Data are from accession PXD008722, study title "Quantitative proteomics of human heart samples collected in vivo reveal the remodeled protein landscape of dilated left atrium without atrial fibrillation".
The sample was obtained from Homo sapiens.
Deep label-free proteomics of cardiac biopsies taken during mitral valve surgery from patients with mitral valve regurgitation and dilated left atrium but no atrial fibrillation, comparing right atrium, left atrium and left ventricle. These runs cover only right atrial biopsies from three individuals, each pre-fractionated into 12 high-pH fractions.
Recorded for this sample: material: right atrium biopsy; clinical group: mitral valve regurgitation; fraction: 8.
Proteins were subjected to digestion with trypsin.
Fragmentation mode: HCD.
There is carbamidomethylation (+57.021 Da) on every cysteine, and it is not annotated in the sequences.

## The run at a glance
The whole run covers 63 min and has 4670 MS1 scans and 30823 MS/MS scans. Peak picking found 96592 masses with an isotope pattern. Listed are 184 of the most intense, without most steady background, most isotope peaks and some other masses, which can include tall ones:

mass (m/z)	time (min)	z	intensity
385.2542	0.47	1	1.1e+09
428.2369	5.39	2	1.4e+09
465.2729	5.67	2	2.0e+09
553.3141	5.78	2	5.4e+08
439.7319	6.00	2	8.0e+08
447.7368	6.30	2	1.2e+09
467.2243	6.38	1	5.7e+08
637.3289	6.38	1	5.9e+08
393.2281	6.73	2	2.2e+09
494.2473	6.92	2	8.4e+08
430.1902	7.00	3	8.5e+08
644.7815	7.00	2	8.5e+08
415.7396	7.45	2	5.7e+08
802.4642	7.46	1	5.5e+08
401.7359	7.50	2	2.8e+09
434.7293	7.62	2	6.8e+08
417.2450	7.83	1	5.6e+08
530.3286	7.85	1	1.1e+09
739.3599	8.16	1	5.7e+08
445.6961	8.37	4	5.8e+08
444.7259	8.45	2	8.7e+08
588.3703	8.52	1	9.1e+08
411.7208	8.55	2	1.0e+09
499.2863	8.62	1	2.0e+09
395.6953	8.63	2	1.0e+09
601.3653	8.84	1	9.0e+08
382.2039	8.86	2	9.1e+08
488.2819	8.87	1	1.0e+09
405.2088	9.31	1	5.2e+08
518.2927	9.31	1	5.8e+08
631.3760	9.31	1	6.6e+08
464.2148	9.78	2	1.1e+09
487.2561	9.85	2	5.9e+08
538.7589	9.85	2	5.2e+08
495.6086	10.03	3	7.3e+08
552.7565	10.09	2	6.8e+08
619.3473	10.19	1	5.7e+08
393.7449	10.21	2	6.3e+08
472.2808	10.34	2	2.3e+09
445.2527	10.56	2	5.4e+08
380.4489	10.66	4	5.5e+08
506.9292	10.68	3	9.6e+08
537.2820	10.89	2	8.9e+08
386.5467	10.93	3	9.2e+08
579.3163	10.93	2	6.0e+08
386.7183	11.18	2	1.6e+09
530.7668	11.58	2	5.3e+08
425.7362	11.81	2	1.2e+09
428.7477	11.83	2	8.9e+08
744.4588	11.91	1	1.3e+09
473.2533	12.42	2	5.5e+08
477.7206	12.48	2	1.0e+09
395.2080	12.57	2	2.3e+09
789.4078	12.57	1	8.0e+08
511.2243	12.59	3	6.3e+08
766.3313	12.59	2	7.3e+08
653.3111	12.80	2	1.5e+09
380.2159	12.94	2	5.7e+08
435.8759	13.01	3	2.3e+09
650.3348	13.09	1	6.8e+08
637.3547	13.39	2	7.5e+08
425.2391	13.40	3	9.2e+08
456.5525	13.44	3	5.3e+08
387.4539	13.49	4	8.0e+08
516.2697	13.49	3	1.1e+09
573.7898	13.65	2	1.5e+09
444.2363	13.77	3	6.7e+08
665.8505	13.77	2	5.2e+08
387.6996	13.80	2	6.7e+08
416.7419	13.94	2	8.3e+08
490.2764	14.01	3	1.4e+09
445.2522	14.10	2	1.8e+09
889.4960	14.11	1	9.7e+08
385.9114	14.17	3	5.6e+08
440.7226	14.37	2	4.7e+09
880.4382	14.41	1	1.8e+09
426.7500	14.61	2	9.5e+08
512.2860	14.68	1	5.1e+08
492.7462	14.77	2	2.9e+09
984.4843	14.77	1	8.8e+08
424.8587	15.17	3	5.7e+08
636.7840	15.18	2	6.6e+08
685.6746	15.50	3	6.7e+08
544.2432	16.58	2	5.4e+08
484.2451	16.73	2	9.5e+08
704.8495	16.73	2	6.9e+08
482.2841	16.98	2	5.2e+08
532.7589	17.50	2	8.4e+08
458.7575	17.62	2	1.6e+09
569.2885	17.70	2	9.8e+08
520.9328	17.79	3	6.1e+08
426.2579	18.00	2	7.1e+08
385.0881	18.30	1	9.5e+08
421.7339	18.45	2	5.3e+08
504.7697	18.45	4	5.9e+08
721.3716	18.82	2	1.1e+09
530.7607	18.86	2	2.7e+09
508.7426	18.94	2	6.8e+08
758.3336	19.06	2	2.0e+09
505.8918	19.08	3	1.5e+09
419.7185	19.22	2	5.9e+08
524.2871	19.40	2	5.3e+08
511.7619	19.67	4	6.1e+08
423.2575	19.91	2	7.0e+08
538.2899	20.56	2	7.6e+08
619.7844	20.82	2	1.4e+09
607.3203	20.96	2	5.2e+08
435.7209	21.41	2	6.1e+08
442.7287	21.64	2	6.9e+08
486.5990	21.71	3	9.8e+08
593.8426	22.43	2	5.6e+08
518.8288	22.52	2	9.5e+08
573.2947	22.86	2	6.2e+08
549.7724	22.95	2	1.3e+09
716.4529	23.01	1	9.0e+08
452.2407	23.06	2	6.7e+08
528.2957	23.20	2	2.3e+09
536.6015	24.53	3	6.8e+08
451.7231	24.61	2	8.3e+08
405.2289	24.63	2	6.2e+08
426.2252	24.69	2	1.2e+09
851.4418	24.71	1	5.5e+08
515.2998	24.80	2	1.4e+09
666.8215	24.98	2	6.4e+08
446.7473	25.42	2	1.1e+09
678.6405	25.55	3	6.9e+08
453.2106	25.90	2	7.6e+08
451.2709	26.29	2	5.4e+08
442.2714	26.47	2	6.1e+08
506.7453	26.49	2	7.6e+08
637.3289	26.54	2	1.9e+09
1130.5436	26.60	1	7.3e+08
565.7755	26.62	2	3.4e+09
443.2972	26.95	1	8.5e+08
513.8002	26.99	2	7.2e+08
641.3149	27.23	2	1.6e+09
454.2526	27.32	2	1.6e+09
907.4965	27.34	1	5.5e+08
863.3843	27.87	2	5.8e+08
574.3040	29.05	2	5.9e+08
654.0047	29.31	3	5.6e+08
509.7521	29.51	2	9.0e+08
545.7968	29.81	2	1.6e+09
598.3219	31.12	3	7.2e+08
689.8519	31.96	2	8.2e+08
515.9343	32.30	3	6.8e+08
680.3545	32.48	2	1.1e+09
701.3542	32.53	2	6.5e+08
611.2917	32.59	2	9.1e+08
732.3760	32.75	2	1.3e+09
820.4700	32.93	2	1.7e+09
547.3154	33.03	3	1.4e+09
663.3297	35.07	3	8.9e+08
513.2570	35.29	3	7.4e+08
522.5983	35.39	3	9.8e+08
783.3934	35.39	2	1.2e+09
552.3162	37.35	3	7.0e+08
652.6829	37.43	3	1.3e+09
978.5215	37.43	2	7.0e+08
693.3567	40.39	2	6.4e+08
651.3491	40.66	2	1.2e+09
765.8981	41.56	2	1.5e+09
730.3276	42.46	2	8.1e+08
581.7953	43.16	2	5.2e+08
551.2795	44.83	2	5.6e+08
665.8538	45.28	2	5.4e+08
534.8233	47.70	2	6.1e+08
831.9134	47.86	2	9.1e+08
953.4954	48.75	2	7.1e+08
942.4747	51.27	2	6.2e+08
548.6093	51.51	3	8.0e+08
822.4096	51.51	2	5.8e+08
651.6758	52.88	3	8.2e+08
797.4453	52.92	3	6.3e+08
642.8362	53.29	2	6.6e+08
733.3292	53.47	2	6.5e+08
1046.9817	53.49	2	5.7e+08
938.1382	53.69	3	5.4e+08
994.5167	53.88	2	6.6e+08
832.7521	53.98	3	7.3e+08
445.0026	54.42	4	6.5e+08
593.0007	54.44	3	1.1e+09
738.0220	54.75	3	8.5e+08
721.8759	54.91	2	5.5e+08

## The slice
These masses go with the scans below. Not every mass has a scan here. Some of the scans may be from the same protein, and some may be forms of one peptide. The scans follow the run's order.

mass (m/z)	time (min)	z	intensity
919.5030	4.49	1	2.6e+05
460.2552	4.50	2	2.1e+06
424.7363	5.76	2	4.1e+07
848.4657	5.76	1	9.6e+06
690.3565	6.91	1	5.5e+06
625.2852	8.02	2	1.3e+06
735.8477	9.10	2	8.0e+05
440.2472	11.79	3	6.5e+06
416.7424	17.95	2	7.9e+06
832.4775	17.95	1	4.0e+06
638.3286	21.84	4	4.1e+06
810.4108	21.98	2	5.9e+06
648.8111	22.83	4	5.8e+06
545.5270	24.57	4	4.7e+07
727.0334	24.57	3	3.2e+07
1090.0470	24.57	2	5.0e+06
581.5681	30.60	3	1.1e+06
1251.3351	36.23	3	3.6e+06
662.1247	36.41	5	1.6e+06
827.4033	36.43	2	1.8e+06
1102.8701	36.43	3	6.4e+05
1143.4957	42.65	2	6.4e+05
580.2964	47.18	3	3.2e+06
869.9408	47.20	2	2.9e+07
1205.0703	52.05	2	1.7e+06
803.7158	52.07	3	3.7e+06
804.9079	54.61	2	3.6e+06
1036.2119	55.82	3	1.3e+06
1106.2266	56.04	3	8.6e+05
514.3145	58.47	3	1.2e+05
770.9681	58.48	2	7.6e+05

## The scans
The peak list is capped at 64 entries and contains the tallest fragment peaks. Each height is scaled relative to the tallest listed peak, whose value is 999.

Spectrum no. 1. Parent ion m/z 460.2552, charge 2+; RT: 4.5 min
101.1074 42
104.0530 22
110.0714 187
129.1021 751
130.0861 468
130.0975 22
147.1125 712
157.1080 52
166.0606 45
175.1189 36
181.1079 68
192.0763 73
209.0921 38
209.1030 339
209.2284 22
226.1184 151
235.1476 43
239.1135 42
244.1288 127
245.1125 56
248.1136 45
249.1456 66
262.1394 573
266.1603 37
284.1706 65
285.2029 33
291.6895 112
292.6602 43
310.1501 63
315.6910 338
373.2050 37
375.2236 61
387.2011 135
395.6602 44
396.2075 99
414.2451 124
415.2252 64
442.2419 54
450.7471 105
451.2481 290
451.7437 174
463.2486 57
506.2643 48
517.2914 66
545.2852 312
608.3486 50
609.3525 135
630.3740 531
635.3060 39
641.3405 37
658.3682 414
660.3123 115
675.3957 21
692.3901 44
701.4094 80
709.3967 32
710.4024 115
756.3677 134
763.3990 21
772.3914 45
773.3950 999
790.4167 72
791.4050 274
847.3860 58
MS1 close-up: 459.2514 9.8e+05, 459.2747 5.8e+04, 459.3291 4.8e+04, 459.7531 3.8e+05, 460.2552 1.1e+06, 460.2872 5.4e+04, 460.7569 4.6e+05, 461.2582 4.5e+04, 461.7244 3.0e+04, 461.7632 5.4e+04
Possible sequences:
1) RKEMIDK [0.99]
Fragment annotation:
mz,ion
101.1074,immonium K
104.0530,immonium M
129.1021,y1-H2O
130.0861,y1-NH3
147.1125,y1
244.1288,y2-H2O
245.1125,y2-NH3
262.1394,y2
285.2029,b2
375.2236,y3
387.2011,b6²⁺
414.2451,b3
451.2481,parent-H2O²⁺
451.7437,parent-NH3²⁺
506.2643,y4
517.2914,a4
545.2852,b4
630.3740,a5
635.3060,y5
641.3405,b5-NH3
658.3682,b5
756.3677,b6-NH3
763.3990,y6
773.3950,b6

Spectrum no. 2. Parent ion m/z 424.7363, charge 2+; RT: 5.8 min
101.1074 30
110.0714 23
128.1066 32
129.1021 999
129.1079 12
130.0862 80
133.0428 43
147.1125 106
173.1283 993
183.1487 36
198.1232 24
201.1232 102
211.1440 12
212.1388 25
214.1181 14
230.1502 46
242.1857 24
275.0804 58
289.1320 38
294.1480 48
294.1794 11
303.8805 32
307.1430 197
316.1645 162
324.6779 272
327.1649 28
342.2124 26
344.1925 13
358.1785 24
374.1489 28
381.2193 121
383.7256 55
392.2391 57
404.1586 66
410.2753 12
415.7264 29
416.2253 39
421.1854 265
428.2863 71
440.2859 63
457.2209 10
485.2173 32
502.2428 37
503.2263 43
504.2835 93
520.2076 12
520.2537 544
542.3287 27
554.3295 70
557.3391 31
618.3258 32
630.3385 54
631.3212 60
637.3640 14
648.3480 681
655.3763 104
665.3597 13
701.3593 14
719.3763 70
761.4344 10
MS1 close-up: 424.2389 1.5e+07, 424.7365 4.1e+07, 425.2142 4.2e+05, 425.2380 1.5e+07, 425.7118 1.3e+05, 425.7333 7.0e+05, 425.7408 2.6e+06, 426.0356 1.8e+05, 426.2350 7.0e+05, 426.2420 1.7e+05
Possible sequences:
1) SLKVNCK [0.99]
Fragment annotation:
mz,ion
101.1074,immonium K
129.1021,y1-H2O
130.0862,y1-NH3
133.0428,immonium C(cam)
147.1125,y1
173.1283,a2
201.1232,b2
214.1181,int(VN)
242.1857,int(LK)
275.0804,int(NC)
289.1320,y2-H2O
307.1430,y2
316.1645,y5-NH3²⁺
324.6779,y5²⁺
342.2124,int(KVN)
374.1489,int(VNC)
381.2193,y6²⁺
404.1586,y3-NH3
410.2753,b4-H2O
415.7264,parent-H2O²⁺
416.2253,parent-NH3²⁺
421.1854,y3
428.2863,b4
502.2428,y4-H2O
503.2263,y4-NH3
520.2537,y4
542.3287,b5
631.3212,y5-NH3
648.3480,y5
761.4344,y6

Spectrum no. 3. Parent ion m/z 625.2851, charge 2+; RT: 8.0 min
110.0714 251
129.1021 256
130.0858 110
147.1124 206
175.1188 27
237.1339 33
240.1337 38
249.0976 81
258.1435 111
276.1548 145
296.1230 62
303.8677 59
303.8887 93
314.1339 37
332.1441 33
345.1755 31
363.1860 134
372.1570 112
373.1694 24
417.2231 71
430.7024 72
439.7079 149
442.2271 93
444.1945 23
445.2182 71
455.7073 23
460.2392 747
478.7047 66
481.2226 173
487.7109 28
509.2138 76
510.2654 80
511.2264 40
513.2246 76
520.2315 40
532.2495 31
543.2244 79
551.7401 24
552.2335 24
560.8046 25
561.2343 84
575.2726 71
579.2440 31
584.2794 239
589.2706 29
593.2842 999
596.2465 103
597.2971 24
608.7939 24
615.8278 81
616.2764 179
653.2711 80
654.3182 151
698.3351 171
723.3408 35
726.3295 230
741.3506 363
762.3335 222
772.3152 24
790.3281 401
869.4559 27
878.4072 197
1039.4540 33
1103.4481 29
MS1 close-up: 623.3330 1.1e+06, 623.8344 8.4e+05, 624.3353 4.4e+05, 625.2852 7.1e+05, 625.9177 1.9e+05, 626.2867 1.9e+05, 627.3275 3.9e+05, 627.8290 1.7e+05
Possible sequences:
1) (pyro)-QLM(ox)HSGHPSEK [0.99]
Fragment annotation:
mz,ion
110.0714,immonium H
129.1021,y1-H2O
130.0858,y1-NH3
147.1124,y1
258.1435,y2-H2O
276.1548,y2
296.1230,int(PSE-H2O)
314.1339,int(PSE)
345.1755,y3-H2O
363.1860,y3
372.1570,b3
430.7024,y8-H2O²⁺
439.7079,y8²⁺
442.2271,y4-H2O
444.1945,b8²⁺
445.2182,b4-CH4SO
460.2392,y4
478.7047,b9-H2O²⁺
481.2226,a4
487.7109,b9²⁺
509.2138,b4
513.2246,y9²⁺
532.2495,b5-CH4SO
543.2244,b10-H2O²⁺
552.2335,b10²⁺
589.2706,b6-CH4SO
593.2842,parent-CH4SO²⁺
596.2465,b5
597.2971,y5
616.2764,parent-H2O²⁺
653.2711,b6
654.3182,y6
723.3408,y7-H2O
726.3295,b7-CH4SO
741.3506,y7
762.3335,a7
772.3152,b7-H2O
790.3281,b7
878.4072,y8
1039.4540,b10-CH4SO
1103.4481,b10

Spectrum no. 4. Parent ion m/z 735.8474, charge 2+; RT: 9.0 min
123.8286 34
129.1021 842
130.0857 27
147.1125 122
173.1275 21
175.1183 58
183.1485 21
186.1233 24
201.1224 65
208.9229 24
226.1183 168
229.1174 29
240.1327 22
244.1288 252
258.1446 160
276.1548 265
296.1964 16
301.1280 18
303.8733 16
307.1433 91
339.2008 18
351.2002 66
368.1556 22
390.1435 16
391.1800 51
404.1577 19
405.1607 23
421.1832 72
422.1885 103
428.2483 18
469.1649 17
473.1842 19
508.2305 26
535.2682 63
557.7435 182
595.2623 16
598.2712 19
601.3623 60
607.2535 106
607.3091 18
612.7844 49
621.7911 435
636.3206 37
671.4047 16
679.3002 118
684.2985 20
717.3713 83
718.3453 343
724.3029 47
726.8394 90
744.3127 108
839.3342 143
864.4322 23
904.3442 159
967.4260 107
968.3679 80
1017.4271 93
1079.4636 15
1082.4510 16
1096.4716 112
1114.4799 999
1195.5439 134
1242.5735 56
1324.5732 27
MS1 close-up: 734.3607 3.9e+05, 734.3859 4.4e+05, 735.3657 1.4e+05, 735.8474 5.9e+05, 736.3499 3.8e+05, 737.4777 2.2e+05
Possible sequences:
1) IDKPLCHSEDEK [0.99]
Fragment annotation:
mz,ion
129.1021,y1-H2O
130.0857,y1-NH3
147.1125,y1
201.1224,a2
229.1174,b2
244.1288,int(DK)
258.1446,y2-H2O
276.1548,y2
339.2008,b3-H2O
391.1800,y3
469.1649,int(HSED)
508.2305,int(PLCH)
557.7435,y9²⁺
595.2623,int(PLCHS)
598.2712,b10²⁺
607.2535,y5
612.7844,y10-H2O²⁺
621.7911,y10²⁺
679.3002,y11²⁺
724.3029,int(PLCHSE)
726.8394,parent-H2O²⁺
744.3127,y6
864.4322,b7
904.3442,y7
1017.4271,y8
1096.4716,y9-H2O
1114.4799,y9
1195.5439,b10
1242.5735,y10
1324.5732,b11

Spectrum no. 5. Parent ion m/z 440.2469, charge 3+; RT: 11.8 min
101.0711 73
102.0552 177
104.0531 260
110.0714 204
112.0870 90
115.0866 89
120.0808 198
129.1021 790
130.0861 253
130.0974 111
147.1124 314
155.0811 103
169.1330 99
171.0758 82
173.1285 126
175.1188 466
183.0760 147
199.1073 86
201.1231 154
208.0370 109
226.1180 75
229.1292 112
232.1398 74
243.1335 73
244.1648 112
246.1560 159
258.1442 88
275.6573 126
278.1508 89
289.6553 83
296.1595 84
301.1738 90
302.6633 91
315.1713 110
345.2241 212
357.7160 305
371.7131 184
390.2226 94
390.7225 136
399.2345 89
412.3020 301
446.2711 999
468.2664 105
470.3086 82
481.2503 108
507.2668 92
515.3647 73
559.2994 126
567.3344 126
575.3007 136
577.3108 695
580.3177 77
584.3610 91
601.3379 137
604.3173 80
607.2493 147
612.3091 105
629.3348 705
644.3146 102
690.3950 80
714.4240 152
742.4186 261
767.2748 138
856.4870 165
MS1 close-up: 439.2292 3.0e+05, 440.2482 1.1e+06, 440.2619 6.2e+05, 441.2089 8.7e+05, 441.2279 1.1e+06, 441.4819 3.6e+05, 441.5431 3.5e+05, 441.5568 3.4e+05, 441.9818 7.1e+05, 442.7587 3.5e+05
Possible sequences:
1) KRASGELMTVAR [0.99]
Fragment annotation:
mz,ion
102.0552,immonium E
104.0531,immonium M
112.0870,immonium R-NH3
175.1188,y1
229.1292,y2-NH3
246.1560,y2
315.1713,b6²⁺
345.2241,y3
371.7131,b7²⁺
446.2711,y4
559.2994,y5-H2O
577.3108,y5
601.3379,a6
612.3091,b6-NH3
629.3348,b6
690.3950,y6
714.4240,a7
742.4186,b7

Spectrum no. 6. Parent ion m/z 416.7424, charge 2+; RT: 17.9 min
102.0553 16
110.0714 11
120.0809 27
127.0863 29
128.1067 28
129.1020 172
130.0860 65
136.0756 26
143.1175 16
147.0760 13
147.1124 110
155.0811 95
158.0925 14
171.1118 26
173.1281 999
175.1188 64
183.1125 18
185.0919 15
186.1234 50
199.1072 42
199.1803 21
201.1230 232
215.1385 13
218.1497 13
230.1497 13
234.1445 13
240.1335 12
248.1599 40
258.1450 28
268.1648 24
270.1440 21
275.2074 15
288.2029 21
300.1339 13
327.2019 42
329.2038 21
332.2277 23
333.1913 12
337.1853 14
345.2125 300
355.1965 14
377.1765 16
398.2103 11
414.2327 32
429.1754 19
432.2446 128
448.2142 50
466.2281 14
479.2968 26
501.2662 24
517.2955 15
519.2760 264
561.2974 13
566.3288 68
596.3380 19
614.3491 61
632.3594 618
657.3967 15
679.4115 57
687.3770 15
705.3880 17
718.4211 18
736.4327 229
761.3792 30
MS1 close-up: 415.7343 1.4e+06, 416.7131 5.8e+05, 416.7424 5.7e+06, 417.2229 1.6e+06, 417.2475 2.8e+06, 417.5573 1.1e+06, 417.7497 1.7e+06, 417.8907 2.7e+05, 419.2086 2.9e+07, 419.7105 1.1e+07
Possible sequences:
1) SLLSSPTK [0.99]
Fragment annotation:
mz,ion
129.1020,y1-H2O
130.0860,y1-NH3
147.1124,y1
171.1118,int(PT-CO)
173.1281,a2
183.1125,b2-H2O
185.0919,int(SP)
199.1072,int(PT)
201.1230,b2
230.1497,y2-H2O
248.1599,y2
327.2019,y3-H2O
345.2125,y3
414.2327,y4-H2O
432.2446,y4
501.2662,y5-H2O
519.2760,y5
614.3491,y6-H2O
632.3594,y6

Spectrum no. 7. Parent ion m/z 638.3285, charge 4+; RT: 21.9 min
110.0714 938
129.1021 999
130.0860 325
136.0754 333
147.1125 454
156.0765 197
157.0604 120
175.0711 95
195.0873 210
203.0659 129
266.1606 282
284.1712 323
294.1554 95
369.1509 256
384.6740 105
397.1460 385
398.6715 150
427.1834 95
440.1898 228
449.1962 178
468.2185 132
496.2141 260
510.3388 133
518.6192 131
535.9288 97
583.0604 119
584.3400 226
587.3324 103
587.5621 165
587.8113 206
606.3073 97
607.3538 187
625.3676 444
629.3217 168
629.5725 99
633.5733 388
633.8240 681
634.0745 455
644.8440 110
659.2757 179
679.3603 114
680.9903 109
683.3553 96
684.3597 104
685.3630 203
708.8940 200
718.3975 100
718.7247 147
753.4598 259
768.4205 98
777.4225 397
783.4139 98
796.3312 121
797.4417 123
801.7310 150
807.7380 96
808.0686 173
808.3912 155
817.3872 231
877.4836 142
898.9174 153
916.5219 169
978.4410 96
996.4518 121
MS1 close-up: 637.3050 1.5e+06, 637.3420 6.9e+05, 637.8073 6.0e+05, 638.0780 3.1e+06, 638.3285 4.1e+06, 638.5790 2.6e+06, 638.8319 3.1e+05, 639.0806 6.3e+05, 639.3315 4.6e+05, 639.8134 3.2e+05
Possible sequences:
1) SDGHVYHTVHKDSGLYKDLLHK picked at isotope +1 [0.99]
Fragment annotation:
mz,ion
110.0714,immonium H
129.1021,y1-H2O
130.0860,y1-NH3
136.0754,immonium Y
147.1125,y1
175.0711,a2
195.0873,int(GH)
203.0659,b2
266.1606,y2-H2O
284.1712,y2
294.1554,int(GHV)
369.1509,a4
397.1460,b4
398.6715,b7²⁺
440.1898,b8-H2O²⁺
449.1962,b8²⁺
468.2185,a5
496.2141,b5
510.3388,y4
518.6192,y13³⁺
587.3324,y10²⁺
587.5621,y20⁴⁺
587.8113,y20⁴⁺ M+1
607.3538,y5-H2O
625.3676,y5
633.5733,parent-H2O⁴⁺
633.8240,parent-NH3⁴⁺
634.0745,parent-NH3⁴⁺ M+1
644.8440,y11²⁺
659.2757,b6
685.3630,y17³⁺
708.8940,y12²⁺
753.4598,y6
768.4205,y13-H2O²⁺
777.4225,y13²⁺
796.3312,b7
801.7310,b21³⁺
817.3872,b15²⁺
877.4836,y15²⁺
898.9174,b16²⁺
916.5219,y7
978.4410,b9-H2O
996.4518,b9

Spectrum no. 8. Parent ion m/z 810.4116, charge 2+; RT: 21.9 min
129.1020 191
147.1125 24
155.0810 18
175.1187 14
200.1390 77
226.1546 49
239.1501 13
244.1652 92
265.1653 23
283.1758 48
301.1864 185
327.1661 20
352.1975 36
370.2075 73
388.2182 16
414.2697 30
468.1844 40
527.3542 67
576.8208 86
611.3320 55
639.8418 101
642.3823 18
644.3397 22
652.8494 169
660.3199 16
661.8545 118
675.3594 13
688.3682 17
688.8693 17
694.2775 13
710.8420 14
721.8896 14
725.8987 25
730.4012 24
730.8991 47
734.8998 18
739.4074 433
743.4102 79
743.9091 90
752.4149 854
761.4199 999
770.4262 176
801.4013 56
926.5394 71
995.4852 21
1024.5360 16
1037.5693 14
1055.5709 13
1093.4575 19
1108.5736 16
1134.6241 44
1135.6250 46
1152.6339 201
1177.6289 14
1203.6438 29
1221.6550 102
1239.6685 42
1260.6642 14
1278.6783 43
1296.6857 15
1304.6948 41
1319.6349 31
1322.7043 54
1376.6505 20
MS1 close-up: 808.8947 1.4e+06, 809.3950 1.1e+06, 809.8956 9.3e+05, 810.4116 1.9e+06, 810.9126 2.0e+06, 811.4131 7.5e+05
Possible sequences:
1) AKTS(ph)PEGARDLLGPK [0.60]
2) AKT(ph)SPEGARDLLGPK [0.40]
Positional isomers that this scan does not fully resolve.
Fragment annotation (top candidate):
mz,ion
129.1020,y1-H2O
147.1125,y1
155.0810,int(GP)
200.1390,b2
226.1546,y2-H2O
244.1652,y2
283.1758,b3-H2O
301.1864,b3
327.1661,b7-H3PO4²⁺
370.2075,b4-H3PO4
414.2697,y4
468.1844,b4
527.3542,y5
576.8208,y11²⁺
611.3320,b12-H3PO4²⁺
639.8418,b13-H3PO4²⁺
642.3823,y6
660.3199,b12²⁺
661.8545,y13-H3PO4²⁺
688.3682,b14-H3PO4²⁺
688.8693,b14-H3PO4²⁺ M+1
694.2775,b6
710.8420,y13²⁺
725.8987,y14-H3PO4²⁺
761.4199,parent-H3PO4²⁺
801.4013,parent-H2O²⁺
926.5394,y9
995.4852,b10-H3PO4
1037.5693,y10-H2O
1093.4575,b10
1108.5736,b11-H3PO4
1134.6241,y11-H2O
1135.6250,y11-H2O M+1
1152.6339,y11
1221.6550,b12-H3PO4
1278.6783,b13-H3PO4
1319.6349,b12
1322.7043,y13-H3PO4
1376.6505,b13

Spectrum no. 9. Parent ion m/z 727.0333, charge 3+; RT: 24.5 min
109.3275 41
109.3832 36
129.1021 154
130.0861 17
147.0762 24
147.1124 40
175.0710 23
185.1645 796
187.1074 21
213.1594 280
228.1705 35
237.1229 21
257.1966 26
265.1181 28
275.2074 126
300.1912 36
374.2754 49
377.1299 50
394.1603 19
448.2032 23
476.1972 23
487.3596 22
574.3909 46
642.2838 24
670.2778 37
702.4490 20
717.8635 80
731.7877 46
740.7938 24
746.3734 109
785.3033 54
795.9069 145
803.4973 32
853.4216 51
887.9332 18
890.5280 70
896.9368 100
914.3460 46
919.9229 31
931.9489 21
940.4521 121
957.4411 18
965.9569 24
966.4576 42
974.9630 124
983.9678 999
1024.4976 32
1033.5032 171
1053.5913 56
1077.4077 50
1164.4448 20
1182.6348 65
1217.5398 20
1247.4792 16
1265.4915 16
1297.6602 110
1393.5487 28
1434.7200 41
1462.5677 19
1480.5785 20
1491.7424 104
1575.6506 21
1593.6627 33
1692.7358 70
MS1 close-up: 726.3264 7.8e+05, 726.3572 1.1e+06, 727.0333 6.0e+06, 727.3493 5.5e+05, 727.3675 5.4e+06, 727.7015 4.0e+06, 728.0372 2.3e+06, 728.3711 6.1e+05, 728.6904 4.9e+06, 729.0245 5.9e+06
Possible sequences:
1) IVSSSDVGHDEYSTQSLVKK [0.99]
Fragment annotation:
mz,ion
129.1021,y1-H2O
130.0861,y1-NH3
147.0762,int(SS-CO)
147.1124,y1
175.0710,int(SS)
185.1645,a2
187.1074,int(VS)
213.1594,b2
228.1705,int(VK)
257.1966,y2-H2O
275.2074,y2
300.1912,b3
374.2754,y3
377.1299,int(SSSD)
487.3596,y4
574.3909,y5
702.4490,y6
717.8635,y12²⁺
746.3734,y13²⁺
795.9069,y14²⁺
803.4973,y7
853.4216,y15²⁺
887.9332,y16-H2O²⁺
890.5280,y8
896.9368,y16²⁺
931.9489,y17-NH3²⁺
940.4521,y17²⁺
974.9630,y18-H2O²⁺
983.9678,y18²⁺
1024.4976,y19-H2O²⁺
1033.5032,y19²⁺
1053.5913,y9
1182.6348,y10
1297.6602,y11
1434.7200,y12
1491.7424,y13
1692.7358,b16

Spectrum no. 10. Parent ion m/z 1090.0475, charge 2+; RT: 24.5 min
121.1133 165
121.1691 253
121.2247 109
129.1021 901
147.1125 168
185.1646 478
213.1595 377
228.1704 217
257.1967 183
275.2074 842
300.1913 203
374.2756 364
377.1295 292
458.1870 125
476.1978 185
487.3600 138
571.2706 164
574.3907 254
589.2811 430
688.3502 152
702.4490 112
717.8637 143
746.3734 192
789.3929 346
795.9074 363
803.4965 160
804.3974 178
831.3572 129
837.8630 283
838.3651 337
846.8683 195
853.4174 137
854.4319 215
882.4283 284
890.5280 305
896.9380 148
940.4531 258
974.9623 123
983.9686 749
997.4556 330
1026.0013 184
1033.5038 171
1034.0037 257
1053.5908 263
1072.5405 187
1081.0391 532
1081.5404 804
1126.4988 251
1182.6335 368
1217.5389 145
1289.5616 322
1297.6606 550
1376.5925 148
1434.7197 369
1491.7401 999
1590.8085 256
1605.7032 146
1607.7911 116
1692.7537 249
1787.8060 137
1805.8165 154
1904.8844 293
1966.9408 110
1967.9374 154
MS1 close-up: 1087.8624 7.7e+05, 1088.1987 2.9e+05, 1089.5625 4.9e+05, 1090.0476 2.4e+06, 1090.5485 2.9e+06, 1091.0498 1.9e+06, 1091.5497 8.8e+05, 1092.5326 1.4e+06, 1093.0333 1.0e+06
Same neutral mass as scan 9, in a different charge state and at about the same time. Shared peaks include scan 9's y13, y13²⁺, y14²⁺, y15²⁺, y16²⁺, y17²⁺, y18²⁺ and y19²⁺.
Possible sequences:
1) IVSSSDVGHDEYSTQSLVKK [0.99]
Fragment annotation:
mz,ion
129.1021,y1-H2O
147.1125,y1
185.1646,a2
213.1595,b2
228.1704,int(VK)
257.1967,y2-H2O
275.2074,y2
300.1913,b3
374.2756,y3
377.1295,int(SSSD)
487.3600,y4
571.2706,b6-H2O
574.3907,y5
589.2811,b6
688.3502,b7
702.4490,y6
717.8637,y12²⁺
746.3734,y13²⁺
795.9074,y14²⁺
803.4965,y7
837.8630,b16-H2O²⁺
838.3651,b16-H2O²⁺ M+1
846.8683,b16²⁺
853.4174,y15²⁺
854.4319,a9
882.4283,b9
890.5280,y8
896.9380,y16²⁺
940.4531,y17²⁺
974.9623,y18-H2O²⁺
983.9686,y18²⁺
997.4556,b10
1033.5038,y19²⁺
1034.0037,y19²⁺ M+1
1053.5908,y9
1081.0391,parent-H2O²⁺
1081.5404,parent-NH3²⁺
1126.4988,b11
1182.6335,y10
1289.5616,b12
1297.6606,y11
1376.5925,b13
1434.7197,y12
1491.7401,y13
1590.8085,y14
1605.7032,b15
1787.8060,b17-H2O
1805.8165,b17
1904.8844,b18
1966.9408,y18
1967.9374,y18 M+1

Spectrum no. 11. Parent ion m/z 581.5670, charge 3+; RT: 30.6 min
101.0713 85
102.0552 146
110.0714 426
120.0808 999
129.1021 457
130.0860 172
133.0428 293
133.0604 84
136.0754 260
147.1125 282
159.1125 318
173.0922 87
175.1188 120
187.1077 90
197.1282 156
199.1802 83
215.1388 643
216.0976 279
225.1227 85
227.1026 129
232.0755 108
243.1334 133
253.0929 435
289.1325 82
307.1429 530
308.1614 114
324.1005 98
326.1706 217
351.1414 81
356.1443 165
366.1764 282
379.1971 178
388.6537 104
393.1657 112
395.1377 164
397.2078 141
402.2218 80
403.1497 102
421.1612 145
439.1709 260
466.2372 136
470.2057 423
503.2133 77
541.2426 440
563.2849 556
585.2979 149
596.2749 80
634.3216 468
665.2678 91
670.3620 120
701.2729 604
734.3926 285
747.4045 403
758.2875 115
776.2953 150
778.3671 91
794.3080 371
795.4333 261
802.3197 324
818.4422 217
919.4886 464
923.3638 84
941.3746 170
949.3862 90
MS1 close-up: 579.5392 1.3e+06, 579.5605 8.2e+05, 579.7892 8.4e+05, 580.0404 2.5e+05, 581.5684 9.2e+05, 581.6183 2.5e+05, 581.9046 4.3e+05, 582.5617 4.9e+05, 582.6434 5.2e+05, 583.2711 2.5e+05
Possible sequences:
1) S(fo)WHPEEFTCAYCK [0.40]
2) (fo)-SWHPEEFTCAYCK [0.40]
3) something else [0.20]
Positional isomers that this scan does not fully resolve.
Fragment annotation (top candidate):
mz,ion
102.0552,immonium E
110.0714,immonium H
120.0808,immonium F
129.1021,y1-H2O
130.0860,y1-NH3
133.0428,immonium C(cam)
136.0754,immonium Y
147.1125,y1
227.1026,int(PE)
232.0755,int(CA)
289.1325,y2-H2O
307.1429,y2
324.1005,int(YC)
351.1414,y5²⁺
356.1443,int(PEE)
388.6537,b6-H2O²⁺
395.1377,int(CAY)
421.1612,b3-H2O
439.1709,b3
470.2057,y3
503.2133,int(PEEF)
541.2426,y4
665.2678,b5
701.2729,y5
776.2953,b6-H2O
794.3080,b6
802.3197,y6
923.3638,b7-H2O
941.3746,b7
949.3862,y7

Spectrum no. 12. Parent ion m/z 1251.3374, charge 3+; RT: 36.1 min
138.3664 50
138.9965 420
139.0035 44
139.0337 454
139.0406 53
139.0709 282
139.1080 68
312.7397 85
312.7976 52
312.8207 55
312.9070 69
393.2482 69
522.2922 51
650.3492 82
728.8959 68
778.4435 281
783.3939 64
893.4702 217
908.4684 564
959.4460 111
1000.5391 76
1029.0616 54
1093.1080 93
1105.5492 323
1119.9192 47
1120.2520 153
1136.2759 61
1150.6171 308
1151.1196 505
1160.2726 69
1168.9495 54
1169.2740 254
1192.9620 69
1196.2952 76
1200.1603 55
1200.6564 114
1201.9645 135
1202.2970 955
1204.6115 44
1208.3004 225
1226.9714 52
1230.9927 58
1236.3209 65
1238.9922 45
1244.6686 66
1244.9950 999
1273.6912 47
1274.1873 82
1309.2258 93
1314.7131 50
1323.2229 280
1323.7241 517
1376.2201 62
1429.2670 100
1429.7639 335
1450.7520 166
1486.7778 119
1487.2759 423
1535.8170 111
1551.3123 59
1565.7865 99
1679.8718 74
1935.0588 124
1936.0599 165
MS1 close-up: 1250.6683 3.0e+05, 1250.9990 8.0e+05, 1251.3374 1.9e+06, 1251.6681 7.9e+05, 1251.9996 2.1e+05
Possible sequences: unidentified

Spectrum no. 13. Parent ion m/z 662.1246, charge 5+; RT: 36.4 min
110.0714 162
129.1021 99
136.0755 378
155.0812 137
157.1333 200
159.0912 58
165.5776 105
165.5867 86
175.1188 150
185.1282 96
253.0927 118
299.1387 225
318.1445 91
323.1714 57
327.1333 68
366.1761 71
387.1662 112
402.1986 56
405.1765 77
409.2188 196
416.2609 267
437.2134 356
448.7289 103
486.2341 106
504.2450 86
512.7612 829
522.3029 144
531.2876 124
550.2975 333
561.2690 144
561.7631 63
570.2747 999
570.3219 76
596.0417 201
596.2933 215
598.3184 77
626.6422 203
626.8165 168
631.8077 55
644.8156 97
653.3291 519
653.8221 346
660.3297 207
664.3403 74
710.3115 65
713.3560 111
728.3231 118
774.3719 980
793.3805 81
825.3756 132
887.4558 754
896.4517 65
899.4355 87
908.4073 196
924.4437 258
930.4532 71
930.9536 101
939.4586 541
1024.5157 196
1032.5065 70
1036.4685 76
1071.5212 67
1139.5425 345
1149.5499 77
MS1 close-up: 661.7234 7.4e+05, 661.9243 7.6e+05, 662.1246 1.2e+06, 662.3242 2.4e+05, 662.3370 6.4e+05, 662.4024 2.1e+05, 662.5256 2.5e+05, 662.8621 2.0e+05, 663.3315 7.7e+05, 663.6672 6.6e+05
Possible sequences:
1) YYGTKDPVPGYSVPAAEHSTITAWGKDHEK picked at isotope +2 [0.90]
Fragment annotation:
mz,ion
110.0714,immonium H
129.1021,y1-H2O
136.0755,immonium Y
159.0912,immonium W
299.1387,a2
318.1445,int(PGY)
327.1333,b2
402.1986,int(GTKD)
405.1765,int(PGYS)
504.2450,int(PGYSV)
626.6422,y17³⁺
710.3115,b6-H2O
713.3560,y6
728.3231,b6
825.3756,b7
896.4517,a8
899.4355,y7
924.4437,b8
930.4532,y17-H2O²⁺
930.9536,y17-NH3²⁺
939.4586,y17²⁺
1032.5065,y19²⁺
1071.5212,y9

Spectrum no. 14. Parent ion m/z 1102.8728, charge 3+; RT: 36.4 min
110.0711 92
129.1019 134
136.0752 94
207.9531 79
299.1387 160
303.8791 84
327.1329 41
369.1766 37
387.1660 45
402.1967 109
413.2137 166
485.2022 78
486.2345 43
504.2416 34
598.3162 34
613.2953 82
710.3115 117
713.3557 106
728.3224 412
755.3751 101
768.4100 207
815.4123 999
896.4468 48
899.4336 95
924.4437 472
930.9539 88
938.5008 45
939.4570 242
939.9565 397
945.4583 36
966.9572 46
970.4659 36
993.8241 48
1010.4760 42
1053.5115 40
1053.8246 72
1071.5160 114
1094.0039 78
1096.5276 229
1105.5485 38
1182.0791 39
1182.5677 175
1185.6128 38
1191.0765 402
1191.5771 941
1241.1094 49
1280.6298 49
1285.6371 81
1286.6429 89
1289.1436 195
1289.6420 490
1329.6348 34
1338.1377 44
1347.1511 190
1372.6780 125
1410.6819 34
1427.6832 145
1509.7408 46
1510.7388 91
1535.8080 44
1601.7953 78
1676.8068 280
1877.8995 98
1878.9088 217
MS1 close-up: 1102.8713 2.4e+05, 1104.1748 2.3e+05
Possible sequences:
1) YYGTKDPVPGYSVPAAEHSTITAWGKDHEK picked at isotope +2 [0.90]
Fragment annotation:
mz,ion
110.0711,immonium H
129.1019,y1-H2O
136.0752,immonium Y
299.1387,a2
327.1329,b2
369.1766,int(PAAE)
402.1967,int(GTKD)
413.2137,y3
485.2022,b4
504.2416,int(PGYSV)
613.2953,b5
710.3115,b6-H2O
713.3557,y6
728.3224,b6
755.3751,y13²⁺
896.4468,a8
899.4336,y7
924.4437,b8
930.9539,y17-NH3²⁺
939.4570,y17²⁺
939.9565,y17²⁺ M+1
966.9572,b18²⁺
970.4659,y8
1010.4760,b19²⁺
1053.5115,y9-H2O
1071.5160,y9
1096.5276,parent-NH3³⁺
1182.0791,y22-H2O²⁺
1182.5677,y22-NH3²⁺
1191.0765,y22²⁺
1191.5771,y22²⁺ M+1
1280.6298,y24-NH3²⁺
1285.6371,y11
1286.6429,y11 M+1
1289.1436,y24²⁺
1289.6420,y24²⁺ M+1
1338.1377,y25-NH3²⁺
1372.6780,y12
1427.6832,b13
1509.7408,y13
1510.7388,y13 M+1
1877.8995,y17
1878.9088,y17 M+1

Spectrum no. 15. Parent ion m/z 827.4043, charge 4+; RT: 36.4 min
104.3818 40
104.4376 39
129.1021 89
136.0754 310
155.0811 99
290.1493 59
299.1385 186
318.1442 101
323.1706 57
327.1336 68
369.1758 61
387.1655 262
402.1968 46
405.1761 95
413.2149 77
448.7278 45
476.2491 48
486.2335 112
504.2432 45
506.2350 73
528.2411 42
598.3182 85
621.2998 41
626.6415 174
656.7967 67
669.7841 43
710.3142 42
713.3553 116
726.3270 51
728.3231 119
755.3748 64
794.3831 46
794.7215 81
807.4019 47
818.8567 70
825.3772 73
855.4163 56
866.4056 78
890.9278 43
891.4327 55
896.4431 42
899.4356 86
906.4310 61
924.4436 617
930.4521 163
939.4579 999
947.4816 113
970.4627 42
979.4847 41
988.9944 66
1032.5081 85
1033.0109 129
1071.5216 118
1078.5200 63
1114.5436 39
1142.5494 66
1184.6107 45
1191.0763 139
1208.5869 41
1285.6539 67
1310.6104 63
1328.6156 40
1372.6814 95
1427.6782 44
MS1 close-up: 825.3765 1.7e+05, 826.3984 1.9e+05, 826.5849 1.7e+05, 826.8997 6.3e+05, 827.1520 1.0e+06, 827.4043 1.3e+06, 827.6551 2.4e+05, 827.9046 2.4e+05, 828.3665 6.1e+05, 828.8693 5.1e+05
Possible sequences:
1) YYGTKDPVPGYSVPAAEHSTITAWGKDHEK picked at isotope +2 [0.99]
Fragment annotation:
mz,ion
129.1021,y1-H2O
136.0754,immonium Y
155.0811,int(PG)
299.1385,a2
318.1442,int(PGY)
327.1336,b2
369.1758,int(PAAE)
402.1968,int(GTKD)
405.1761,int(PGYS)
413.2149,y3
504.2432,int(PGYSV)
506.2350,int(PAAEH)
528.2411,y4
621.2998,b11²⁺
626.6415,y17³⁺
710.3142,b6-H2O
713.3553,y6
728.3231,b6
755.3748,y13²⁺
794.3831,y22³⁺
794.7215,y22³⁺ M+1
825.3772,b7
855.4163,y15²⁺
890.9278,y16²⁺
891.4327,y16²⁺ M+1
899.4356,y7
906.4310,b8-H2O
924.4436,b8
930.4521,y17-H2O²⁺
939.4579,y17²⁺
988.9944,y18²⁺
1032.5081,y19²⁺
1033.0109,y19²⁺ M+1
1071.5216,y9
1078.5200,b10
1142.5494,y21²⁺
1184.6107,y10
1191.0763,y22²⁺
1285.6539,y11
1310.6104,b12-H2O
1328.6156,b12
1372.6814,y12
1427.6782,b13

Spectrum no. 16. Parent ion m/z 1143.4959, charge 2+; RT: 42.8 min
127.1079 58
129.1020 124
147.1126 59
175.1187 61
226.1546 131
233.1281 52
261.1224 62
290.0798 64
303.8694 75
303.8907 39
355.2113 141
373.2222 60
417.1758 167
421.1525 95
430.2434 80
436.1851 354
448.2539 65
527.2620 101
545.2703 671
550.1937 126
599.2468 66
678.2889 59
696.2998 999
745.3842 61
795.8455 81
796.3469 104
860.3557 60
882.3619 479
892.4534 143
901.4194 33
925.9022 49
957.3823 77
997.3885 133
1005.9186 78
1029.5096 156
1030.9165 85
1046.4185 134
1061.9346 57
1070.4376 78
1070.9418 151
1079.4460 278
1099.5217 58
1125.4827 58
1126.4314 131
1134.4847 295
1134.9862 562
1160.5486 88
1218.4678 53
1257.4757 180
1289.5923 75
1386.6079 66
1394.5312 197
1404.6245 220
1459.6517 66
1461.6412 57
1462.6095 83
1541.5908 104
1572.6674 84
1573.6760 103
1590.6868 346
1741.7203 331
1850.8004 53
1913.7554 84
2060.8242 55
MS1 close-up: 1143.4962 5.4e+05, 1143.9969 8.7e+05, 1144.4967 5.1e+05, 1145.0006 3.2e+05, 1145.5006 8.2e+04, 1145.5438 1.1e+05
Possible sequences:
1) KPFGN(deam)SLFHMEDGEPYCEK [0.99]
Fragment annotation:
mz,ion
129.1020,y1-H2O
147.1126,y1
226.1546,b2
233.1281,int(PY-CO)
261.1224,int(PY)
290.0798,int(CE)
355.2113,b3-H2O
373.2222,b3
417.1758,int(PFGN(deam))
421.1525,int(PYC)
430.2434,b4
436.1851,y3
527.2620,b5-H2O
545.2703,b5
550.1937,int(EPYC)
599.2468,y4
678.2889,y5-H2O
696.2998,y5
745.3842,b7
795.8455,b14²⁺
796.3469,b14²⁺ M+1
882.3619,y7
892.4534,b8
925.9022,b16²⁺
957.3823,y16²⁺
997.3885,y8
1005.9186,b17²⁺
1029.5096,b9
1030.9165,y17²⁺
1061.9346,b18-NH3²⁺
1070.4376,b18²⁺
1070.9418,b18²⁺ M+1
1079.4460,y18²⁺
1126.4314,y9
1134.4847,parent-H2O²⁺
1134.9862,parent-NH3²⁺
1160.5486,b10
1257.4757,y10
1289.5923,b11
1386.6079,b12-H2O
1394.5312,y11
1404.6245,b12
1461.6412,b13
1541.5908,y12
1572.6674,b14-H2O
1573.6760,b14-H2O M+1
1590.6868,b14
1741.7203,y14
1850.8004,b16
1913.7554,y16
2060.8242,y17

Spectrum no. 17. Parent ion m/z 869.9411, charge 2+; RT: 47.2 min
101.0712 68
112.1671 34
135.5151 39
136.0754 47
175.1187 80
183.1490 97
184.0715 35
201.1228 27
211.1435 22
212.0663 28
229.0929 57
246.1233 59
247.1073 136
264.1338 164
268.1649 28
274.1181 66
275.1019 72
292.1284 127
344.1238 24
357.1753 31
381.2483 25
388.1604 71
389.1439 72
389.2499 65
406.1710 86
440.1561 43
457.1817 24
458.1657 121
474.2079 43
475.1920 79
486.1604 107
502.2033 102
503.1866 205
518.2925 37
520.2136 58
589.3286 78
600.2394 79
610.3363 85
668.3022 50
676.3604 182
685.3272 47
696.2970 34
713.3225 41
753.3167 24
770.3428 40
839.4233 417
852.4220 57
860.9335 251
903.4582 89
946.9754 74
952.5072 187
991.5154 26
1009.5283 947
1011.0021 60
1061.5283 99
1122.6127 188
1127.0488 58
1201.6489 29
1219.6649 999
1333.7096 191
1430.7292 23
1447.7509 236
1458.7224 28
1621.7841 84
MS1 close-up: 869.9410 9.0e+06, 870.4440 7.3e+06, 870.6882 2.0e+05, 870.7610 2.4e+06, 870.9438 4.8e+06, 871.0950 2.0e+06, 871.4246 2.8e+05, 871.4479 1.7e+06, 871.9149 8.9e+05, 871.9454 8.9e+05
Possible sequences:
1) QYNNPIGLYSAETLR [0.99]
Fragment annotation:
mz,ion
101.0712,a1
136.0754,immonium Y
175.1187,y1
183.1490,int(PI-CO)
211.1435,int(PI)
229.0929,int(NN)
264.1338,a2
268.1649,int(PIG)
274.1181,b2-H2O
275.1019,b2-NH3
292.1284,b2
381.2483,int(PIGL)
388.1604,b3-H2O
389.1439,b3-NH3
389.2499,y3
406.1710,b3
502.2033,b4-H2O
503.1866,b4-NH3
518.2925,y4
520.2136,b4
589.3286,y5
600.2394,b5-NH3
610.3363,y11²⁺
676.3604,y6
713.3225,b6-NH3
770.3428,b7-NH3
839.4233,y7
860.9335,parent-H2O²⁺
952.5072,y8
991.5154,y9-H2O
1009.5283,y9
1122.6127,y10
1201.6489,y11-H2O
1219.6649,y11
1333.7096,y12
1430.7292,y13-NH3
1447.7509,y13

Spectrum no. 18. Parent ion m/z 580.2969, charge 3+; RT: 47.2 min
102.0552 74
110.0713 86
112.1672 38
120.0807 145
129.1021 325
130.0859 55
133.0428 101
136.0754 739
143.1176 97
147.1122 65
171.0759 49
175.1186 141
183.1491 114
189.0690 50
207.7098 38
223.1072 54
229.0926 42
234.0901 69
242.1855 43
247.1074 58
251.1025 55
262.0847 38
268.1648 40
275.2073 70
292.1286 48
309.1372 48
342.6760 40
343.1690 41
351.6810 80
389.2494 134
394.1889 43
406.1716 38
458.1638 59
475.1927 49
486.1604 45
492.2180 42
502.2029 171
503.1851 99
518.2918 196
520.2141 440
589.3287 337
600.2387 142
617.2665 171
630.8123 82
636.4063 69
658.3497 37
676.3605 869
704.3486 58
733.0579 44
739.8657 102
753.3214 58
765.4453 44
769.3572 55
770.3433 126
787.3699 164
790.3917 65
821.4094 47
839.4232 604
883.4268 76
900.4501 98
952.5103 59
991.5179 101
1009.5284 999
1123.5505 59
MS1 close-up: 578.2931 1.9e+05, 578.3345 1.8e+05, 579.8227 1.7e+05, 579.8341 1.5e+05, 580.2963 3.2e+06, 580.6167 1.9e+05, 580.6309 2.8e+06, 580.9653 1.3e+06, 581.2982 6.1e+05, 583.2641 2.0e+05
Same neutral mass as scan 17, in a different charge state and at about the same time. The peaks in common include that scan's y1, y3, y4, y5, y6, y7, y8 and y9.
Possible sequences:
1) QYNNPIGLYSAETLR [0.99]
Fragment annotation:
mz,ion
102.0552,immonium E
136.0754,immonium Y
175.1186,y1
223.1072,int(YS-CO)
229.0926,int(NN)
251.1025,int(YS)
268.1648,int(PIG)
292.1286,b2
389.2494,y3
406.1716,b3
492.2180,a4
502.2029,b4-H2O
503.1851,b4-NH3
518.2918,y4
520.2141,b4
589.3287,y5
600.2387,b5-NH3
617.2665,b5
658.3497,y6-H2O
676.3605,y6
769.3572,b7-H2O
770.3433,b7-NH3
787.3699,b7
821.4094,y7-H2O
839.4232,y7
883.4268,b8-NH3
900.4501,b8
952.5103,y8
991.5179,y9-H2O
1009.5284,y9

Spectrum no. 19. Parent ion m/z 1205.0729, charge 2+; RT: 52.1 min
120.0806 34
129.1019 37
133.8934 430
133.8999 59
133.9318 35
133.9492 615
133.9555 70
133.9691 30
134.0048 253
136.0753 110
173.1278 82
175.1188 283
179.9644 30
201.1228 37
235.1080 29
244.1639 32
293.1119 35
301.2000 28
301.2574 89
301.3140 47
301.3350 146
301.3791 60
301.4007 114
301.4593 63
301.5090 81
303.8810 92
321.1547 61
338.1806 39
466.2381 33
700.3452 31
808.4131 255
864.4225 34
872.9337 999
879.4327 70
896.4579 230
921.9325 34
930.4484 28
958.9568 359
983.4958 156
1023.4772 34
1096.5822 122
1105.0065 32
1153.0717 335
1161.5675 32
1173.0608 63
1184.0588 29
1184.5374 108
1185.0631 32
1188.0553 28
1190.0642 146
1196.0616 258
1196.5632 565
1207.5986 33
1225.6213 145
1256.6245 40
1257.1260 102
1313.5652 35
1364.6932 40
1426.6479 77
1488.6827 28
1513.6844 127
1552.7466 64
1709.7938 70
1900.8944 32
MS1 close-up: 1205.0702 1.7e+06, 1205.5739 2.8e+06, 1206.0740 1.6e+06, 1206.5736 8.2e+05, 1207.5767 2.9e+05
Possible sequences:
1) SIYEGDESFRELSPVSFQYR [0.99]
Fragment annotation:
mz,ion
120.0806,immonium F
136.0753,immonium Y
173.1278,a2
175.1188,y1
201.1228,b2
235.1080,int(SF)
293.1119,int(YE)
321.1547,y2-NH3
338.1806,y2
466.2381,y3
700.3452,y5
808.4131,y13²⁺
864.4225,y14-NH3²⁺
872.9337,y14²⁺
879.4327,y7-NH3
896.4579,y7
921.9325,y15-NH3²⁺
930.4484,y15²⁺
958.9568,y16²⁺
983.4958,y8
1023.4772,y17²⁺
1096.5822,y9
1105.0065,y18²⁺
1161.5675,y19²⁺
1184.5374,b10
1196.0616,parent-H2O²⁺
1196.5632,parent-NH3²⁺
1207.5986,y10-H2O
1225.6213,y10
1313.5652,b11
1364.6932,y11-NH3
1426.6479,b12
1513.6844,b13
1709.7938,b15

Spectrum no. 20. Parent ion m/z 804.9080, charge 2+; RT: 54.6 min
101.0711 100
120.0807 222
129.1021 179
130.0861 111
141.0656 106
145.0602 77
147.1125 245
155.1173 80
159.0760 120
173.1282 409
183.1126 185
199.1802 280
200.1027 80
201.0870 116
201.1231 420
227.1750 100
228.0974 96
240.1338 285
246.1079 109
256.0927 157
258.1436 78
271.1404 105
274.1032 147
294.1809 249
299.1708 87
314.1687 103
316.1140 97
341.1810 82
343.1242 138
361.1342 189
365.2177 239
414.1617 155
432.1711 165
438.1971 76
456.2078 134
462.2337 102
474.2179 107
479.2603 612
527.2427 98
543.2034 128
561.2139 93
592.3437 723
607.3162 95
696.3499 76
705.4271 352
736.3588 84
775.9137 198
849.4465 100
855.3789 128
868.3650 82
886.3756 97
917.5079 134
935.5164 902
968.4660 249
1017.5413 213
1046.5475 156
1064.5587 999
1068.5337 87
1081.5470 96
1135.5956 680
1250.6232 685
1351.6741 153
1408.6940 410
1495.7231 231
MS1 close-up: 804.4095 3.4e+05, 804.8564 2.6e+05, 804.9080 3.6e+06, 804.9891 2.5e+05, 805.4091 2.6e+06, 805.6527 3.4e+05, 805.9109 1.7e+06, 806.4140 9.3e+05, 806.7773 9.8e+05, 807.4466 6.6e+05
Possible sequences:
1) LSGTDAEETILNAFK [0.99]
Fragment annotation:
mz,ion
120.0807,immonium F
129.1021,y1-H2O
130.0861,y1-NH3
141.0656,int(GT-H2O)
145.0602,int(SG)
147.1125,y1
159.0760,int(GT)
173.1282,a2
183.1126,b2-H2O
199.1802,int(IL-CO)
201.0870,int(AE)
201.1231,b2
227.1750,int(IL)
228.0974,int(SGT-H2O)
240.1338,b3-H2O
246.1079,int(SGT)
256.0927,int(GTD-H2O)
258.1436,b3
274.1032,int(GTD)
294.1809,y2
299.1708,int(LNA)
316.1140,int(DAE)
341.1810,b4-H2O
361.1342,int(SGTD)
365.2177,y3
456.2078,b5-H2O
462.2337,y4-NH3
474.2179,b5
479.2603,y4
527.2427,b6-H2O
592.3437,y5
705.4271,y6
886.3756,b9-H2O
917.5079,y8-H2O
935.5164,y8
1046.5475,y9-H2O
1064.5587,y9
1135.5956,y10
1250.6232,y11
1351.6741,y12
1408.6940,y13
1495.7231,y14

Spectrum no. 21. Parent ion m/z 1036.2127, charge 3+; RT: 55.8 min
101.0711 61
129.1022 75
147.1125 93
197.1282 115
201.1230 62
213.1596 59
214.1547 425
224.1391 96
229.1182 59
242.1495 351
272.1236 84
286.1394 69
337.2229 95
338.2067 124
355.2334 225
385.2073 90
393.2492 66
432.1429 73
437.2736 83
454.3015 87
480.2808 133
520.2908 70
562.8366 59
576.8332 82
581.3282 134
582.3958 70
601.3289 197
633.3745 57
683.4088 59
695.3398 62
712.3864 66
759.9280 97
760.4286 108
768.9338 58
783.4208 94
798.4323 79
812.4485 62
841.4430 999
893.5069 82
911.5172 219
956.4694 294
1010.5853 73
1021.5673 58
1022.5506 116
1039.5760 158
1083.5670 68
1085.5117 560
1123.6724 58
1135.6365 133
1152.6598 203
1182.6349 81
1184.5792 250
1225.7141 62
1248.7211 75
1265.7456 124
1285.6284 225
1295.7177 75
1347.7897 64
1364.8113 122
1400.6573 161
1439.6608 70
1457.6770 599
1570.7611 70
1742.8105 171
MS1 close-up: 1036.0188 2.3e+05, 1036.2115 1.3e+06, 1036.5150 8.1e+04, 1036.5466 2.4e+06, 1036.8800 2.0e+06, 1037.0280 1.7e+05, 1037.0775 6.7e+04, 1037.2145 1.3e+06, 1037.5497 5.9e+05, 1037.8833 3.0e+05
Possible sequences:
1) QIIVEEAKQILVGDIGDTVEDPYTSFVK [0.99]
Fragment annotation:
mz,ion
101.0711,a1
129.1022,y1-H2O
147.1125,y1
197.1282,y3²⁺
201.1230,int(TV)
213.1596,int(IV)
214.1547,a2
224.1391,b2-H2O
229.1182,int(VE)
242.1495,b2
272.1236,int(VGD)
286.1394,int(GDI)
337.2229,b3-H2O
338.2067,b3-NH3
355.2334,b3
385.2073,int(LVGD)
393.2492,y3
437.2736,b4-NH3
454.3015,b4
480.2808,y4
520.2908,b9²⁺
576.8332,b10²⁺
581.3282,y5
633.3745,b11²⁺
695.3398,int(PYTSFV)
712.3864,b6
759.9280,b14-H2O²⁺
760.4286,b14-H2O²⁺ M+1
768.9338,b14²⁺
783.4208,b7
841.4430,y7
893.5069,b8-H2O
911.5172,b8
956.4694,y8
1021.5673,b9-H2O
1022.5506,b9-NH3
1039.5760,b9
1085.5117,y9
1135.6365,b10-NH3
1152.6598,b10
1184.5792,y10
1248.7211,b11-NH3
1265.7456,b11
1285.6284,y11
1347.7897,b12-NH3
1364.8113,b12
1400.6573,y12
1439.6608,y13-H2O
1457.6770,y13
1570.7611,y14
1742.8105,y16

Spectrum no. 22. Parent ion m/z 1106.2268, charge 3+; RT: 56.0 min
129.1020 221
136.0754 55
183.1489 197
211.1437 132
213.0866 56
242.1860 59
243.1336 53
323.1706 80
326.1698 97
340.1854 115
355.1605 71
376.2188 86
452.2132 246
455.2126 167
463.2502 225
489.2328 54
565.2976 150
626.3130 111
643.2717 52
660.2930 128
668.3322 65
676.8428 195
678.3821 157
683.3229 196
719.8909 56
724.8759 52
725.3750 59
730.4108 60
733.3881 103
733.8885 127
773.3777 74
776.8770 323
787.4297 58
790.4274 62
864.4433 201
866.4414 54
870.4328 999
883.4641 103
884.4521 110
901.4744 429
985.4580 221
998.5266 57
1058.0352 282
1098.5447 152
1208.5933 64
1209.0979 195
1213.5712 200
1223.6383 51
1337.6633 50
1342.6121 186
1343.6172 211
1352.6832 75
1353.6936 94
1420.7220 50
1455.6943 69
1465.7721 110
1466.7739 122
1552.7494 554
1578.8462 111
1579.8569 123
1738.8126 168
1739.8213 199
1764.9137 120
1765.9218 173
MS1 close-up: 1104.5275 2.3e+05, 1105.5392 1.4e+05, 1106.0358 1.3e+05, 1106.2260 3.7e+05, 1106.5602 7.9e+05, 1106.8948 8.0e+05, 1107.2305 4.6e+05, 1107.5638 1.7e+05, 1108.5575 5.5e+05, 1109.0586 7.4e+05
Possible sequences:
1) KLPDLYGNPPQELIGEPLEDLDPFYSTQK [0.99]
Fragment annotation:
mz,ion
129.1020,y1-H2O
136.0754,immonium Y
183.1489,int(LP-CO)
211.1437,int(LP)
213.0866,int(PD)
242.1860,b2
243.1336,int(EL)
323.1706,int(PPQ)
326.1698,int(LPD)
340.1854,int(EPL)
355.1605,int(PQE)
376.2188,y3
452.2132,int(PPQE)
455.2126,int(PLED)
463.2502,y4
489.2328,int(PDLY)
565.2976,int(PPQEL)
626.3130,y5
660.2930,int(PDLYGN)
668.3322,b12-NH3²⁺
676.8428,b12²⁺
678.3821,int(PPQELI)
683.3229,int(PLEDLD)
724.8759,b13-NH3²⁺
725.3750,b13-NH3²⁺ M+1
730.4108,b6
733.3881,b13²⁺
733.8885,b13²⁺ M+1
773.3777,y6
776.8770,y13²⁺
787.4297,b7
870.4328,y7
883.4641,b8-H2O
884.4521,b8-NH3
901.4744,b8
985.4580,y8
998.5266,b9
1098.5447,y9
1208.5933,y21²⁺
1213.5712,y10
1223.6383,b11
1337.6633,b24-NH3²⁺
1342.6121,y11
1343.6172,y11 M+1
1352.6832,b12
1353.6936,b12 M+1
1455.6943,y12
1465.7721,b13
1466.7739,b13 M+1
1552.7494,y13
1578.8462,b14
1579.8569,b14 M+1
1738.8126,y15
1739.8213,y15 M+1
1764.9137,b16
1765.9218,b16 M+1

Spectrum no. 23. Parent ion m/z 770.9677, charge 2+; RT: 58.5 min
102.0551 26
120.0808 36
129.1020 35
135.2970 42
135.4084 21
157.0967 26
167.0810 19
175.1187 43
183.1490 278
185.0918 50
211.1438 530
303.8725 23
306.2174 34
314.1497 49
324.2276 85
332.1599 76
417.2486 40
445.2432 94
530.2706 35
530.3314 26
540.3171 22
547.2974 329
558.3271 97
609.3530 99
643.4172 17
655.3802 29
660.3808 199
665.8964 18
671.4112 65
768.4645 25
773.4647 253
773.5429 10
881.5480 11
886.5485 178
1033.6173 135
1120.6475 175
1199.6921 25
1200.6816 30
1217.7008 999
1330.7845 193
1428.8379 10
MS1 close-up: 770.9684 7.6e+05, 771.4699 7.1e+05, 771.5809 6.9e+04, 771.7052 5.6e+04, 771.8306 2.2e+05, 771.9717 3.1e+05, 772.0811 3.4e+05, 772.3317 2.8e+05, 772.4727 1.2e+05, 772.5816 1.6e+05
Possible sequences:
1) LPLPSFLLLPFQR [0.99]
Fragment annotation:
mz,ion
120.0808,immonium F
157.0967,int(PS-CO)
167.0810,int(PS-H2O)
175.1187,y1
183.1490,a2
185.0918,int(PS)
211.1438,b2
306.2174,b3-H2O
314.1497,int(PSF-H2O)
324.2276,b3
332.1599,int(PSF)
445.2432,int(LPSF)
530.2706,y4-NH3
547.2974,y4
558.3271,int(PSFLL)
609.3530,y10²⁺
655.3802,b6
660.3808,y5
665.8964,y11²⁺
671.4112,int(PSFLLL)
768.4645,b7
773.4647,y6
881.5480,b8
886.5485,y7
1033.6173,y8
1120.6475,y9
1199.6921,y10-H2O
1200.6816,y10-NH3
1217.7008,y10
1330.7845,y11

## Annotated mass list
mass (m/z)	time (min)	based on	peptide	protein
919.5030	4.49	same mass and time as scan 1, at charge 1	RKEMIDK	SPTBN1
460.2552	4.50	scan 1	RKEMIDK	SPTBN1
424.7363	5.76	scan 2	SLKVNCK	ITIH1
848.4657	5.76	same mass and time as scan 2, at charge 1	SLKVNCK	ITIH1
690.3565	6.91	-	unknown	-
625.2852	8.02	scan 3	(pyro)-QLM(ox)HSGHPSEK	SPTBN1
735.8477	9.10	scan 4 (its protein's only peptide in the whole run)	IDKPLCHSEDEK	STIM1 (rests on one peptide)
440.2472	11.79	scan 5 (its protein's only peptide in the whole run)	KRASGELMTVAR	GCLC (rests on one peptide)
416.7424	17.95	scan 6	SLLSSPTK	AKAP1
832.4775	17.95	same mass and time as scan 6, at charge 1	SLLSSPTK	AKAP1
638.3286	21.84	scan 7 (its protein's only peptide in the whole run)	SDGHVYHTVHKDSGLYKDLLHK picked at isotope +1	SLC20A2 (rests on one peptide)
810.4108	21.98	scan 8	AKTS(ph)PEGARDLLGPK (site uncertain)	LDB3
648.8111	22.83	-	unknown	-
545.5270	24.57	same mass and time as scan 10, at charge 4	IVSSSDVGHDEYSTQSLVKK	SPTBN1
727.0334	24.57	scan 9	IVSSSDVGHDEYSTQSLVKK	SPTBN1
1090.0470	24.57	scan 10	IVSSSDVGHDEYSTQSLVKK	SPTBN1
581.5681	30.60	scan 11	S(fo)WHPEEFTCAYCK (site uncertain)	LDB3
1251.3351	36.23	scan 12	unknown	-
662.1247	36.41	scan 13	YYGTKDPVPGYSVPAAEHSTITAWGKDHEK picked at isotope +2	NAMPT
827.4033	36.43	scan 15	YYGTKDPVPGYSVPAAEHSTITAWGKDHEK picked at isotope +2	NAMPT
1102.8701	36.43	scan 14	YYGTKDPVPGYSVPAAEHSTITAWGKDHEK picked at isotope +2	NAMPT
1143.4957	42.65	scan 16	KPFGN(deam)SLFHMEDGEPYCEK	LDB3
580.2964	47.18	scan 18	QYNNPIGLYSAETLR	LDB3
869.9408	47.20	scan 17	QYNNPIGLYSAETLR	LDB3
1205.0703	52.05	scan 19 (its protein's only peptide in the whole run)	SIYEGDESFRELSPVSFQYR	RWDD4 (rests on one peptide)
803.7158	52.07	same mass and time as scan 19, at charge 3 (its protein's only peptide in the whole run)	SIYEGDESFRELSPVSFQYR	RWDD4 (rests on one peptide)
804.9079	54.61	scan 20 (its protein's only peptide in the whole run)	LSGTDAEETILNAFK	MYL5 (rests on one peptide)
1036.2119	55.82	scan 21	QIIVEEAKQILVGDIGDTVEDPYTSFVK	CFL2
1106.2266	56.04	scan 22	KLPDLYGNPPQELIGEPLEDLDPFYSTQK	SCN5A
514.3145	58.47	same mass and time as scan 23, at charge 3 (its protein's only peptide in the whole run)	LPLPSFLLLPFQR	ARHGEF15 (rests on one peptide)
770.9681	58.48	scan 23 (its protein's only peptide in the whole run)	LPLPSFLLLPFQR	ARHGEF15 (rests on one peptide)

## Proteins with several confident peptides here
- Scans 1, 3, 9 and 10: 3 peptides of Spectrin beta chain, non-erythrocytic 1 (SPTBN1, Q01082). These scans cover residues 766-785, 914-924 and 1999-2005 of its 2364 residues.
- Scans 8, 11, 16, 17 and 18: 4 peptides of LIM domain-binding protein 3 (LDB3, O75112). These scans cover residues 170-184, 194-208, 569-581 and 641-659 of its 727 residues.